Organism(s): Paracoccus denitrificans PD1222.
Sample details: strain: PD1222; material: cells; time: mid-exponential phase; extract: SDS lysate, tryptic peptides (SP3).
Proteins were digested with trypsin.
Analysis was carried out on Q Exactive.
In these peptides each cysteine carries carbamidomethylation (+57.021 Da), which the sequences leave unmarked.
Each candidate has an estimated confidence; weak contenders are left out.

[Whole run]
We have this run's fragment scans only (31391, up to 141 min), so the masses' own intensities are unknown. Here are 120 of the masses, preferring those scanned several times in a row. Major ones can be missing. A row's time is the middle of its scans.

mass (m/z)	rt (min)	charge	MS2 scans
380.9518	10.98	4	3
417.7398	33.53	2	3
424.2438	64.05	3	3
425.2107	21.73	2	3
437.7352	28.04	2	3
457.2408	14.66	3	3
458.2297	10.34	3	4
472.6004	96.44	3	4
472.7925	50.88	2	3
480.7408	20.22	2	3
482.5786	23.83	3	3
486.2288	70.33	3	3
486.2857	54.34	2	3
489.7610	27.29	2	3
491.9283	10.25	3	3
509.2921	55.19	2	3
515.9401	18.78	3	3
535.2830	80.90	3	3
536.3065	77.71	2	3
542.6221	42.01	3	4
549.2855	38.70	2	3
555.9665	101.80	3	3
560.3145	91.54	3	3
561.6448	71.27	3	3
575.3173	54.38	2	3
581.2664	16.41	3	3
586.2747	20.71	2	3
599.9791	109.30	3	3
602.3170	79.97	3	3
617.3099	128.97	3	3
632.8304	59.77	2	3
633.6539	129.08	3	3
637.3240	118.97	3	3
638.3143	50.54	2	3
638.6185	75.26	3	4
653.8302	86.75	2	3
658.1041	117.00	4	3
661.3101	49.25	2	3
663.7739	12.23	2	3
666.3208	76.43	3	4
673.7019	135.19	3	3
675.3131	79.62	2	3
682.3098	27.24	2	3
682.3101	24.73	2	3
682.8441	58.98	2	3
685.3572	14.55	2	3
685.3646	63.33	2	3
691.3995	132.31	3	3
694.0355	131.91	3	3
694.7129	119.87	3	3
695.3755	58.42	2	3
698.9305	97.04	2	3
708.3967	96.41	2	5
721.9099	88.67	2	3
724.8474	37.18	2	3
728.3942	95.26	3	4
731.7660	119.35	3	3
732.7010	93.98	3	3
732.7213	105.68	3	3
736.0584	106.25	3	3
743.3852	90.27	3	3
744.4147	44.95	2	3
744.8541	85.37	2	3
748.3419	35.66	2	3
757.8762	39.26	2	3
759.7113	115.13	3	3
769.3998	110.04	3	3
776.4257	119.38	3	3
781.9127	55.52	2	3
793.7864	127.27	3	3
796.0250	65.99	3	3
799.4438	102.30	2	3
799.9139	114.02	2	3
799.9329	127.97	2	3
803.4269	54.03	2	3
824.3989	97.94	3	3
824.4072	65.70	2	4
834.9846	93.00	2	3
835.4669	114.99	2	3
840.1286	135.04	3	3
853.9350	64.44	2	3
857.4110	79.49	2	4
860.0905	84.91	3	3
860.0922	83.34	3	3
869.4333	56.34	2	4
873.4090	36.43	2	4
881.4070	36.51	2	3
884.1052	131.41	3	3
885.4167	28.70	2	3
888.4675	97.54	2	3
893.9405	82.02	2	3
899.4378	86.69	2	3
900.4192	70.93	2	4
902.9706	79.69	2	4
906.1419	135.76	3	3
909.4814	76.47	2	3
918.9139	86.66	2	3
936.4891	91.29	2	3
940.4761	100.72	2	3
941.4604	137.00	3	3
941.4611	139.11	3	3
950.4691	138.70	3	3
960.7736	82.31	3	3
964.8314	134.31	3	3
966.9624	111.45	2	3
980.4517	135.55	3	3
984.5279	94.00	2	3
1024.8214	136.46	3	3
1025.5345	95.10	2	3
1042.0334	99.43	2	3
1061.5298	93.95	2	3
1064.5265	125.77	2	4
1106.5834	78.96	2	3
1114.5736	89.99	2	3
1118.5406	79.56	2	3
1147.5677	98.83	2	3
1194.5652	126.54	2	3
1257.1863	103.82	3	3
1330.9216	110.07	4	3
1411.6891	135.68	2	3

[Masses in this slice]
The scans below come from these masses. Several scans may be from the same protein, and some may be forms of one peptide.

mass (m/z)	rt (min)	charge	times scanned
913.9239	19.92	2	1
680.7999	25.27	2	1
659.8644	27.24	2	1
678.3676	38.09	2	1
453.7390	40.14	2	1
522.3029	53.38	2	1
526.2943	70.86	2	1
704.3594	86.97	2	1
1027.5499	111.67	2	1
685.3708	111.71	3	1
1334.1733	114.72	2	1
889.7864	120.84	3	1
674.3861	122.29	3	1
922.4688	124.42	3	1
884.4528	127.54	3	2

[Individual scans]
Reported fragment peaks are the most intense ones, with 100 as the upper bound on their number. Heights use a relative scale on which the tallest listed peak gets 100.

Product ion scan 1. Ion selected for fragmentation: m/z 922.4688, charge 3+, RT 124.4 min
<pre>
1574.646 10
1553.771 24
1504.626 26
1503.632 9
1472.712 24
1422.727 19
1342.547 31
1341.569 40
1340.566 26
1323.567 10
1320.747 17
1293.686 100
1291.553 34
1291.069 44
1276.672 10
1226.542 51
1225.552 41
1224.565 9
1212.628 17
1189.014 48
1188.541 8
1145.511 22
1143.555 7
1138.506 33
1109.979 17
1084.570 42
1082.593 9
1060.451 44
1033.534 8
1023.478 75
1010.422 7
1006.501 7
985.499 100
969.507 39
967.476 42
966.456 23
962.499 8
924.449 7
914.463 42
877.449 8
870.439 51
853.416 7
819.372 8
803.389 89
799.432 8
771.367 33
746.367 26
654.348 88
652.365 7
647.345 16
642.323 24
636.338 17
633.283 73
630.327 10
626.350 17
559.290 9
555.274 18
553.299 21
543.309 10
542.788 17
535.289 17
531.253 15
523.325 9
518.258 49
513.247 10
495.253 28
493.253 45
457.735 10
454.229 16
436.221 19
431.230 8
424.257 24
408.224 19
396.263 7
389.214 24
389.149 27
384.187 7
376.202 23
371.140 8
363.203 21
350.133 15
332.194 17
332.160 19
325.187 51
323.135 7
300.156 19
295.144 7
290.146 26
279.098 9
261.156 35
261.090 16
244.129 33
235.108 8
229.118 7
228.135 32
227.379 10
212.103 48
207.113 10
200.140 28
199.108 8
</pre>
Rank 1: TPALGDVPYAVQMEPNLVVEFYAKN
ID confidence: firm
Peak identities: 1293.69 y11+; 985.50 b10+; 654.35 b7+; 870.44 y7+; 325.19 internal PNL; 914.46 b9+; 1084.57 b11+; 969.51 y8+; 261.16 y2+; 771.37 y6+; 244.13 y2-NH3+; 495.25 y4+; 389.15 internal QME; 424.26 internal PNLV; 1472.71 b14+; 1553.77 y13+; 642.32 y5+; 553.30 internal PALGDV; 363.20 internal YAK; 332.16 internal PYA; 1422.73 y12+; 555.27 b6+; 626.35 a7+; 332.19 y3+; 1212.63 b12+; 636.34 b7-H2O+; 454.23 internal EPNL; 647.35 y11++; 523.33 internal PNLVV; 559.29 internal PYAVQ; 1082.59 y9+; 371.14 internal QME-H2O; 199.11 b2+; 431.23 internal VPYA; 652.37 internal PNLVVE; 853.42 y7-NH3+

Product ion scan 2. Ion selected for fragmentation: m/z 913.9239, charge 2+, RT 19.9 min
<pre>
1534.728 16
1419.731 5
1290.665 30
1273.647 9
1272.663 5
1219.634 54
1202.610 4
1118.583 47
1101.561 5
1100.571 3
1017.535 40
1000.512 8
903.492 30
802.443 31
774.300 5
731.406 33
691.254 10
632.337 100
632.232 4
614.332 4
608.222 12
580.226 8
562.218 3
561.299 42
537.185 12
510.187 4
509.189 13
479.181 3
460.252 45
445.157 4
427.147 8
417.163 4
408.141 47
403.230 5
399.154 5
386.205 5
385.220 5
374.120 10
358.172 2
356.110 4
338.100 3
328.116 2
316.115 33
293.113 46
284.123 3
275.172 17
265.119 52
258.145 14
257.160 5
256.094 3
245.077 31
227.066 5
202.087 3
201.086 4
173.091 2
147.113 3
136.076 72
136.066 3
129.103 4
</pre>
Rank 1: YEDEATTNTAVATGQQK
ID confidence: firm
Peak identities: 632.34 y6+; 136.08 immonium Y; 1219.63 y12+; 265.12 a2+; 1118.58 y11+; 408.14 b3+; 293.11 b2+; 460.25 y4+; 561.30 y5+; 1017.54 y10+; 316.12 internal DEA; 731.41 y7+; 245.08 internal ED; 802.44 y8+; 903.49 y9+; 1290.67 y13+; 275.17 y2+; 1534.73 y15+; 258.15 y2-NH3+; 509.19 a4+; 537.19 b4+; 608.22 b5+; 374.12 internal EDE; 691.25 b6-H2O+; 1273.65 y13-NH3+; 580.23 a5+; 1000.51 y10-NH3+; 257.16 y2-H2O+; 1272.66 y13-H2O+; 1101.56 y11-NH3+; 227.07 internal ED-H2O; 403.23 y3+; 385.22 y3-H2O+; 386.21 y3-NH3+; 445.16 internal EDEA; 356.11 internal EDE-H2O; 1202.61 y12-NH3+; 201.09 internal EA; 614.33 y6-H2O+; 417.16 internal DEAT; 129.10 y1-H2O+; 147.11 y1+; 1100.57 y11-H2O+; 358.17 internal ATGQ; 173.09 internal AT

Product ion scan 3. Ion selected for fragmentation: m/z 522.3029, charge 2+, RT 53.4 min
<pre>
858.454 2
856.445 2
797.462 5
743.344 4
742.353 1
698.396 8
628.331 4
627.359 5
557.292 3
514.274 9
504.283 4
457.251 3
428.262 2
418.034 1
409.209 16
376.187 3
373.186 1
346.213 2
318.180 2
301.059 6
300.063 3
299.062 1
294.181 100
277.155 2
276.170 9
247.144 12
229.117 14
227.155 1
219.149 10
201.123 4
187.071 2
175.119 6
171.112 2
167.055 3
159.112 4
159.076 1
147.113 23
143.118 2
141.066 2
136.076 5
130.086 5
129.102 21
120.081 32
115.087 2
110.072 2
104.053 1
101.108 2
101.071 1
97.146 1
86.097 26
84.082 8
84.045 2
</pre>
Rank 1: VFVALGPANR
ID confidence: firm
Peak identities: 120.08 immonium F; 86.10 immonium L/I; 247.14 b2+; 219.15 a2+; 514.27 y5+; 698.40 y7+; 175.12 y1+; 627.36 y6+; 797.46 y8+; 457.25 y4+; 346.21 b3+; 318.18 internal FVA

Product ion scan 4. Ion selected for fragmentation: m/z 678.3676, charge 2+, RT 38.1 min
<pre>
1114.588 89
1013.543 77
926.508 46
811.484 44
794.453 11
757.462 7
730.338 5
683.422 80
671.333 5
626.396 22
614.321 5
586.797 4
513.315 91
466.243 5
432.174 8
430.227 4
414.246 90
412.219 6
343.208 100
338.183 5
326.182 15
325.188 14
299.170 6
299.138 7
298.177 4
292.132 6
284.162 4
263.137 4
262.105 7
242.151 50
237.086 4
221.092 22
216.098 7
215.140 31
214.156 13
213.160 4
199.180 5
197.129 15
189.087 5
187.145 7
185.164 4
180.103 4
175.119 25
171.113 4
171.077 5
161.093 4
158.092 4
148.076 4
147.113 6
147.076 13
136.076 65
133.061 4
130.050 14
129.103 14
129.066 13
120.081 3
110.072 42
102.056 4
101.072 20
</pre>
Rank 1: GAITSDQGIVAPAR
ID confidence: firm
Peak identities: 343.21 y3+; 513.32 y5+; 414.25 y4+; 1114.59 y11+; 683.42 y7+; 242.15 b3+; 926.51 y9+; 811.48 y8+; 215.14 internal IT; 175.12 y1+; 626.40 y6+; 101.07 a2+; 326.18 y3-NH3+; 197.13 internal IT-H2O; 325.19 b4-H2O+; 214.16 a3+; 129.07 b2+; 794.45 y8-NH3+; 432.17 internal TSDQ; 187.15 internal IT-CO; 299.17 internal QGI; 412.22 b5-H2O+; 730.34 b8+; 171.08 internal TS-H2O; 189.09 internal TS; 158.09 y1-NH3+; 430.23 b5+; 185.16 internal IV-CO; 161.09 internal TS-CO; 213.16 internal IV; 171.11 internal GI

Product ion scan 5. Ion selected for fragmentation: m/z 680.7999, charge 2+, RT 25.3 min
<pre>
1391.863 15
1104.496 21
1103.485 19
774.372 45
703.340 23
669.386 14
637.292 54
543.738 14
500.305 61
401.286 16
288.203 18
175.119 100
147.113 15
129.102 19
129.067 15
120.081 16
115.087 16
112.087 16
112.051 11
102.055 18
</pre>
Rank 1: AGECCNHMLLR
ID confidence: firm
Peak identities: 175.12 y1+; 1104.50 y8+ iso1; 1103.49 y8+; 288.20 y2+; 102.06 immonium E; 112.09 immonium R-NH3; 401.29 y3+; 129.07 b2+; 543.74 y8-NH3++; 669.39 y5+

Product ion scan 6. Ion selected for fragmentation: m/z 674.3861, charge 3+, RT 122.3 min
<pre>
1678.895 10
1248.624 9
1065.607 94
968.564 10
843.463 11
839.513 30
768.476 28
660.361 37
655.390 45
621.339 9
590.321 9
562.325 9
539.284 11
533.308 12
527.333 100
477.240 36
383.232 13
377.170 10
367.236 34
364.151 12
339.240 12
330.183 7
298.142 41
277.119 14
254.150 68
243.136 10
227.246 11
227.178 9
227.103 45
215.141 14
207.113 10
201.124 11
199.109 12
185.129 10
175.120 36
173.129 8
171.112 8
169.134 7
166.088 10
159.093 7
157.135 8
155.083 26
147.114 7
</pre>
Rank 1: ISFEIPGVLPEAIQPVGVR
ID confidence: firm
Peak identities: 527.33 y5+; 1065.61 y10+; 254.15 internal PGV; 227.10 internal PE; 655.39 y6+; 298.14 internal PEA; 175.12 y1+; 477.24 b4+; 367.24 internal IPGV; 839.51 y8+; 768.48 y7+; 155.08 internal PG; 277.12 internal FE; 215.14 internal EI-CO; 364.15 internal SFE; 199.11 internal PE-CO; 533.31 y10++; 539.28 internal PEAIQ; 843.46 b8+; 201.12 b2+; 185.13 internal AI; 243.14 internal EI; 968.56 y9+; 562.33 a5+; 590.32 b5+; 173.13 a2+; 157.14 internal AI-CO; 330.18 b3-H2O+

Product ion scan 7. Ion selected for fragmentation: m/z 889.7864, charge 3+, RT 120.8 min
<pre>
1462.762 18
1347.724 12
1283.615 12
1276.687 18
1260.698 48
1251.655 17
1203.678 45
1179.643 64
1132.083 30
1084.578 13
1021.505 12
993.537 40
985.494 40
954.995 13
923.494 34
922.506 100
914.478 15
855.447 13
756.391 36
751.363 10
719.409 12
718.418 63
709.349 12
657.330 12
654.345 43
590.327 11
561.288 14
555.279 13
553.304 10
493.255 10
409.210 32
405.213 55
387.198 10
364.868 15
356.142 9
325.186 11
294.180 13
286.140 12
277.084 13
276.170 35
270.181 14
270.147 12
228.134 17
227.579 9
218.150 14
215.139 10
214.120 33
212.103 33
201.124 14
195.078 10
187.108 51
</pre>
Compared with scan 1, this peptide measures about 98.05 Da lighter. Recurring here: scan 1's b6+, b7+, b9+, b10+ and b11+.
Rank 1: TPALGDVPYAVQM[+15.9949]EPNLVVEFYAK
ID confidence: good
Peak identities: 1179.64 y10+; 654.35 b7+; 985.49 b10+; 756.39 y6+; 914.48 b9+; 218.15 y2+; 201.12 y2-NH3+; 855.45 y7+; 555.28 b6+; 1084.58 b11+; 286.14 internal LGD; 657.33 y5+; 270.15 b3+; 590.33 y10++; 325.19 internal PNL
Apparently also in the isolation window: SVMDSGPLAGFPVIDFK [z=2] - 187.11 b2+; 294.18 y2+; 409.21 y3+; 718.42 y6+; 922.51 y8+; 993.54 y9+; 1203.68 y11+; 1260.70 y12+; 1462.76 y14+

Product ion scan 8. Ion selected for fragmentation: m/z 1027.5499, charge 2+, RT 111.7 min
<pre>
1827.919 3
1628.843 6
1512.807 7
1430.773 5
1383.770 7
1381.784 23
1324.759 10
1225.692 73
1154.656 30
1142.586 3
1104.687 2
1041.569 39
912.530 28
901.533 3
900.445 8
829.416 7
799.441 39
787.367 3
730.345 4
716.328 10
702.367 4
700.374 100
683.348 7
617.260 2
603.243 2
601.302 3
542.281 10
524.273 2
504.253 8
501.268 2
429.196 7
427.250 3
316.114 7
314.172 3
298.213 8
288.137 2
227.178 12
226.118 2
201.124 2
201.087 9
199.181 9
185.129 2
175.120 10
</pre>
Rank 1: LLAEDMGVALEIVPVSGANR
ID confidence: firm
Peak identities: 700.37 y7+; 1225.69 y12+; 799.44 y8+; 1041.57 y10+; 1154.66 y11+; 912.53 y9+; 1381.78 y14+; 227.18 b2+; 175.12 y1+; 1324.76 y13+; 542.28 b5+; 199.18 a2+; 201.09 internal AE; 298.21 b3+; 504.25 y5+; 900.45 b9+; 683.35 y7-NH3+; 316.11 internal AED; 429.20 internal LAED; 829.42 b8+; 1512.81 y15+; 730.35 b7+; 1142.59 b11+; 314.17 internal LAE; 427.25 b4+; 1827.92 y18+; 185.13 internal LA; 524.27 b5-H2O+; 288.14 internal MGV

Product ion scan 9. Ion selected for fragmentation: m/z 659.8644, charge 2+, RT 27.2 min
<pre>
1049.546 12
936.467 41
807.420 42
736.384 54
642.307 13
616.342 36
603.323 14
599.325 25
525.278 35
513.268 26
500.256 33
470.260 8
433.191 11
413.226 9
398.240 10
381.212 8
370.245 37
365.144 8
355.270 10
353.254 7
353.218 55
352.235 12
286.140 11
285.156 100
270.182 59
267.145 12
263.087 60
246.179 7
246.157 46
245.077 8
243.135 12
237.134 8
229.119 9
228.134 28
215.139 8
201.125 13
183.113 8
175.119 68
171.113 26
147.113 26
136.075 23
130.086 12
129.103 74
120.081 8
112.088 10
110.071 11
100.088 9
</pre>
Rank 1: IGVLEAHVSTHR
ID confidence: firm
Peak identities: 175.12 y1+; 270.18 b3+; 736.38 y6+; 807.42 y7+; 936.47 y8+; 525.28 y9++; 500.26 y4+; 171.11 b2+; 599.33 y5+; 603.32 y11++; 1049.55 y9+; 110.07 immonium H; 112.09 immonium R-NH3; 413.23 y3+

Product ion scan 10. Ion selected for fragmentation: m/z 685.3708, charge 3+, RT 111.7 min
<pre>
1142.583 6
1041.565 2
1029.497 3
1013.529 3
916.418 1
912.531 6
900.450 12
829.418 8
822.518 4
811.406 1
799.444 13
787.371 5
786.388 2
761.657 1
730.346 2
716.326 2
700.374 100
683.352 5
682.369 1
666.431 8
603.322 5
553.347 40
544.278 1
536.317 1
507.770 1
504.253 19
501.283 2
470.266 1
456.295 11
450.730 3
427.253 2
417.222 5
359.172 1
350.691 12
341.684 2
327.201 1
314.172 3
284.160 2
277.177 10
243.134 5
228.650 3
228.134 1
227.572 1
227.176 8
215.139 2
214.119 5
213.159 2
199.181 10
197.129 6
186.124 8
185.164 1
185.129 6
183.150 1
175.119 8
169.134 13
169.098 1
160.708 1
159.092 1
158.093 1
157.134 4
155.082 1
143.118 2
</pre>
Same neutral mass as scan 8, at another charge and at about the same time. The peaks in common include scan 8's b9+, b11+, y1+, y5+, y7+, y8+, y9+ and y10+.
Rank 1: LLAEDMGVALEIVPVSGANR
ID confidence: firm
Peak identities: 700.37 y7+; 504.25 y5+; 799.44 y8+; 169.13 internal VP-CO; 900.45 b9+; 350.69 y7++; 199.18 a2+; 175.12 y1+; 829.42 b8+; 227.18 b2+; 197.13 internal VP; 185.13 internal LA; 912.53 y9+; 1142.58 b11+; 603.32 y6+; 417.22 y4+; 243.13 internal LE; 683.35 y7-NH3+; 157.13 internal LA-CO; 314.17 internal LAE; 1013.53 b10+; 341.68 y7-H2O++; 213.16 internal IV; 1041.57 y10+; 427.25 b4+; 730.35 b7+; 284.16 internal PVS; 215.14 internal LE-CO; 682.37 y7-H2O+; 185.16 internal IV-CO; 811.41 b8-H2O+; 359.17 internal MGVA; 158.09 y1-NH3+; 228.13 internal GVA

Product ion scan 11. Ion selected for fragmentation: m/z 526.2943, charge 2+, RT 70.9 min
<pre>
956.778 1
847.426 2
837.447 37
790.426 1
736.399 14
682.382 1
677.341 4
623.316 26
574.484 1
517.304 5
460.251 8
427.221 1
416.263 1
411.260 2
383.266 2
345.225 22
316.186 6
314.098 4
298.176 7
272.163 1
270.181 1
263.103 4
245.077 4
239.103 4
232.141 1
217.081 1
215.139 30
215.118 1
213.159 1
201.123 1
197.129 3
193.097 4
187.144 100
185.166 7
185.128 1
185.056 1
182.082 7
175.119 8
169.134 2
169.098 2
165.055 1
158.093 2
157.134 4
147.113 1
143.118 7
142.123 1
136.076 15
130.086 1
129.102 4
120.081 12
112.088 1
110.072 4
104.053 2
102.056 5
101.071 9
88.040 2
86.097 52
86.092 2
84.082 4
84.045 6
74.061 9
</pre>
Rank 1: TLTLYDLGR
ID confidence: firm
Peak identities: 187.14 a2+; 86.10 immonium L/I; 837.45 y7+; 215.14 b2+; 623.32 y5+; 345.23 y3+; 136.08 immonium Y; 736.40 y6+; 74.06 a1+; 460.25 y4+; 175.12 y1+; 298.18 b3-H2O+; 316.19 b3+; 197.13 b2-H2O+; 88.04 immonium D; 411.26 b4-H2O+; 158.09 y1-NH3+; 232.14 y2+; 112.09 immonium R-NH3

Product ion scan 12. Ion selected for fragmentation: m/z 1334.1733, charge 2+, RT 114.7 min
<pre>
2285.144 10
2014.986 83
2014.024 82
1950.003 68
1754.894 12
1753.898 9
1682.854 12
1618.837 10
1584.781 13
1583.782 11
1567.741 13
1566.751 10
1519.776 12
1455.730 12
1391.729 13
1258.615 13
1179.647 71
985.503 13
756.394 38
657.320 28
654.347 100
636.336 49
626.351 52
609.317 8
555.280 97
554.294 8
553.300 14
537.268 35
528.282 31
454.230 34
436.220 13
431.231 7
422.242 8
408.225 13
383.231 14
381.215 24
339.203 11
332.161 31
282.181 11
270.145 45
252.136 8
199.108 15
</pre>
The same neutral mass as scan 7, in a different charge state, but 6 min earlier. Shared peaks include that scan's b3+, b6+, b7+, b10+, y5+, y6+ and y10+.
Rank 1: TPALGDVPYAVQM[+15.9949]EPNLVVEFYAK
ID confidence: firm
Peak identities: 654.35 b7+; 555.28 b6+; 2014.02 y17+; 1179.65 y10+; 1950.00 y17-CH4SO+; 626.35 a7+; 636.34 b7-H2O+; 270.15 b3+; 756.39 y6+; 537.27 b6-H2O+; 454.23 internal EPNL; 528.28 y4+; 332.16 internal PYA; 657.32 y5+; 381.22 y3+; 199.11 b2+; 553.30 internal PALGDV; 383.23 b4+; 1584.78 y13+ iso1; 1391.73 y12-CH4SO+; 985.50 b10+; 1567.74 b15-H2O+; 1455.73 y12+; 1519.78 y13-CH4SO+; 1682.85 y14+; 1754.89 y15+ iso1; 339.20 internal PALG; 1583.78 y13+; 282.18 internal PAL; 2285.14 y20+; 1566.75 y13-NH3+; 1753.90 y15+; 422.24 b5-H2O+; 252.14 b3-H2O+; 431.23 internal VPYA

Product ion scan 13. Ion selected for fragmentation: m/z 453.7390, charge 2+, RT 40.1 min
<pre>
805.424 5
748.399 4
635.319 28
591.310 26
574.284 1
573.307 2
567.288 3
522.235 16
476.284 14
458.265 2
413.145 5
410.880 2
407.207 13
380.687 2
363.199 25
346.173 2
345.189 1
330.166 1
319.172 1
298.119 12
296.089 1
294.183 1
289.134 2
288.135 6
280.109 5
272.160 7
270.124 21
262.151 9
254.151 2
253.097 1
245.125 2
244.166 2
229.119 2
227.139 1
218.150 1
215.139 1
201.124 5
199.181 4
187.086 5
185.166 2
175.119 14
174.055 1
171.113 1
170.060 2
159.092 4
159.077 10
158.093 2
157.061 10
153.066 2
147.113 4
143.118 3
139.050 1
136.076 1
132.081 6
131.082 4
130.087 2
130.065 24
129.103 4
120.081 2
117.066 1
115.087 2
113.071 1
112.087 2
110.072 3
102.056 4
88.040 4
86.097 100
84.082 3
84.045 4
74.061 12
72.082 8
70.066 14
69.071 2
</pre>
Rank 1: TGIIDTMR
ID confidence: firm
Peak identities: 86.10 immonium L/I; 635.32 y5+; 522.24 y4+; 175.12 y1+; 407.21 y3+; 74.06 a1+; 159.08 b2+; 272.16 b3+; 805.42 y7+; 201.12 internal ID-CO; 748.40 y6+; 88.04 immonium D; 131.08 a2+; 143.12 internal GI-CO; 158.09 y1-NH3+; 112.09 immonium R-NH3; 229.12 internal ID; 244.17 a3+; 254.15 b3-H2O+; 289.13 y2-NH3+; 330.17 internal IDT; 171.11 internal GI

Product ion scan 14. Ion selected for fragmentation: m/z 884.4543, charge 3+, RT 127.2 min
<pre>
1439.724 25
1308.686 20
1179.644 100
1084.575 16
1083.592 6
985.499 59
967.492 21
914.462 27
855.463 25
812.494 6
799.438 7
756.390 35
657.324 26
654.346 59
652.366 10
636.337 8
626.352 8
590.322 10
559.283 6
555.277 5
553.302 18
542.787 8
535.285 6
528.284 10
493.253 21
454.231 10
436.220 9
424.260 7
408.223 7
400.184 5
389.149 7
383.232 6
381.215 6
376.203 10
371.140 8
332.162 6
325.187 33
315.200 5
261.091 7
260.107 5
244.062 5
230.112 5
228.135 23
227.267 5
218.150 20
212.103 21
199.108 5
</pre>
Compared with scan 12, this peptide measures about 15.99 Da lighter. The peaks in common include that scan's b6+, b7+, b10+, y3+, y4+, y5+, y6+ and y10+. Shifted by that mass: scan 12's y12+ to 1439.72.
Rank 1: TPALGDVPYAVQMEPNLVVEFYAK
ID confidence: good
Peak identities: 1179.64 y10+; 654.35 b7+; 985.50 b10+; 756.39 y6+; 325.19 internal PNL; 914.46 b9+; 657.32 y5+; 855.46 y7+; 1439.72 y12+; 228.14 internal VQ; 212.10 internal PN; 967.49 b10-H2O+; 218.15 y2+; 1308.69 y11+; 553.30 internal PALGDV; 1084.58 b11+; 454.23 internal EPNL; 652.37 internal PNLVVE; 528.28 y4+; 590.32 y10++; 626.35 a7+; 636.34 b7-H2O+; 371.14 internal QME-H2O; 261.09 internal ME; 389.15 internal QME; 383.23 b4+; 559.28 internal PYAVQ; 332.16 internal PYA; 381.22 y3+; 555.28 b6+; 260.11 internal QM; 199.11 b2+

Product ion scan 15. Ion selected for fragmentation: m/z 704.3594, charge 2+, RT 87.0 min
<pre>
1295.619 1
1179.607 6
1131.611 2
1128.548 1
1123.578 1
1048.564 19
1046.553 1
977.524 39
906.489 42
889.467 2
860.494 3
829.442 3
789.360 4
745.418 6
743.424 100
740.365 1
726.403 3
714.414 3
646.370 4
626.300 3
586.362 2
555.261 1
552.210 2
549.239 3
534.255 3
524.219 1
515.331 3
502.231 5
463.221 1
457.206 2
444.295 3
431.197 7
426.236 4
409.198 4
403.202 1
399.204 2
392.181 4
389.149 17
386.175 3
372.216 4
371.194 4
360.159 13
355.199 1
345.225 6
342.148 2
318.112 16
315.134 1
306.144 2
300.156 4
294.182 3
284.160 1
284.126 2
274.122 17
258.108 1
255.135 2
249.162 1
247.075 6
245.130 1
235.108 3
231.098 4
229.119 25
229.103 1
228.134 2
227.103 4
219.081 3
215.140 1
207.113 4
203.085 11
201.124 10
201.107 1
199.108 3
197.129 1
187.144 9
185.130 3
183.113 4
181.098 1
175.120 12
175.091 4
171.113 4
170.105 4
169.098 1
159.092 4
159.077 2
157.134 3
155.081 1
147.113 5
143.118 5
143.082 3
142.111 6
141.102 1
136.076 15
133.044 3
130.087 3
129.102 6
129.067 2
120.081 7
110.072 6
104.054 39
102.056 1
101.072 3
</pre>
Rank 1: LDMAAYPMAVGLR
ID confidence: firm
Peak identities: 743.42 y7+; 906.49 y8+; 104.05 immonium M; 977.52 y9+; 229.12 b2+; 1048.56 y10+; 389.15 internal DMAA; 274.12 internal MAA; 318.11 internal DMA; 136.08 immonium Y; 360.16 b3+; 175.12 y1+; 203.09 internal MA; 201.12 a2+; 431.20 b4+; 345.23 y3+; 247.08 internal DM; 1179.61 y11+; 502.23 b5+; 143.12 internal AV-CO; 207.11 internal AY-CO; 372.22 y7++; 175.09 internal MA-CO; 646.37 y6+; 171.11 internal AV; 143.08 internal AA; 235.11 internal AY; 444.30 y4+; 515.33 y5+; 219.08 internal DM-CO; 726.40 y7-NH3+; 306.14 internal AAY; 889.47 y8-NH3+; 399.20 internal PMAV; 342.15 b3-H2O+; 228.13 internal AVG; 403.20 a4+; 229.10 internal PM; 201.11 internal PM-CO

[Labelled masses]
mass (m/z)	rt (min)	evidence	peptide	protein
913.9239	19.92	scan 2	YEDEATTNTAVATGQQK	Amino acid ABC transporter substrate-binding protein, PAAT family (A1BB34)
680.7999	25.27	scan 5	AGECCNHMLLR	Thioeseterase (A1B5F0)
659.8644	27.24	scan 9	IGVLEAHVSTHR	Thioeseterase (A1B5F0)
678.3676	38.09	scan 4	GAITSDQGIVAPAR	Thioeseterase (A1B5F0)
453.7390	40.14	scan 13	TGIIDTMR	Thioeseterase (A1B5F0)
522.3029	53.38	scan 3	VFVALGPANR	40-residue YVTN family beta-propeller repeat protein (A1AY00)
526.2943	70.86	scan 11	TLTLYDLGR	Thioeseterase (A1B5F0)
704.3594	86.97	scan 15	LDMAAYPMAVGLR	Amino acid ABC transporter substrate-binding protein, PAAT family (A1BB34)
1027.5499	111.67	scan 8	LLAEDMGVALEIVPVSGANR	Amino acid ABC transporter substrate-binding protein, PAAT family (A1BB34)
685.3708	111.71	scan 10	LLAEDMGVALEIVPVSGANR	Amino acid ABC transporter substrate-binding protein, PAAT family (A1BB34)
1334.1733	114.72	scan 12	TPALGDVPYAVQM[+15.9949]EPNLVVEFYAK	rpsD
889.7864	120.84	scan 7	TPALGDVPYAVQM[+15.9949]EPNLVVEFYAK	rpsD
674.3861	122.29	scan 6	ISFEIPGVLPEAIQPVGVR	40-residue YVTN family beta-propeller repeat protein (A1AY00)
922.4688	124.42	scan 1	TPALGDVPYAVQMEPNLVVEFYAKN	rpsD
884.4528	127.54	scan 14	TPALGDVPYAVQMEPNLVVEFYAK	rpsD

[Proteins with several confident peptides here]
- Scans 1, 7, 12 and 14: 2 peptides of Small ribosomal subunit protein uS4 (rpsD, A1BA23). These scans cover residues 182-206 of its 206 residues.
- Scans 2, 8, 10 and 15: 3 peptides of Amino acid ABC transporter substrate-binding protein, PAAT family (Pden_4667, A1BB34). These scans cover residues 69-88, 174-190 and 215-227 of its 269 residues.
- Scans 3 and 6: 2 peptides of 40-residue YVTN family beta-propeller repeat protein (Pden_0027, A1AY00). These scans cover residues 217-235 and 243-252 of its 323 residues.
- Scans 4, 5, 9, 11 and 13: 5 peptides of Thioeseterase (Pden_2657, A1B5F0). These scans cover residues 20-31, 48-56, 63-70 and 118-142 of its 190 residues.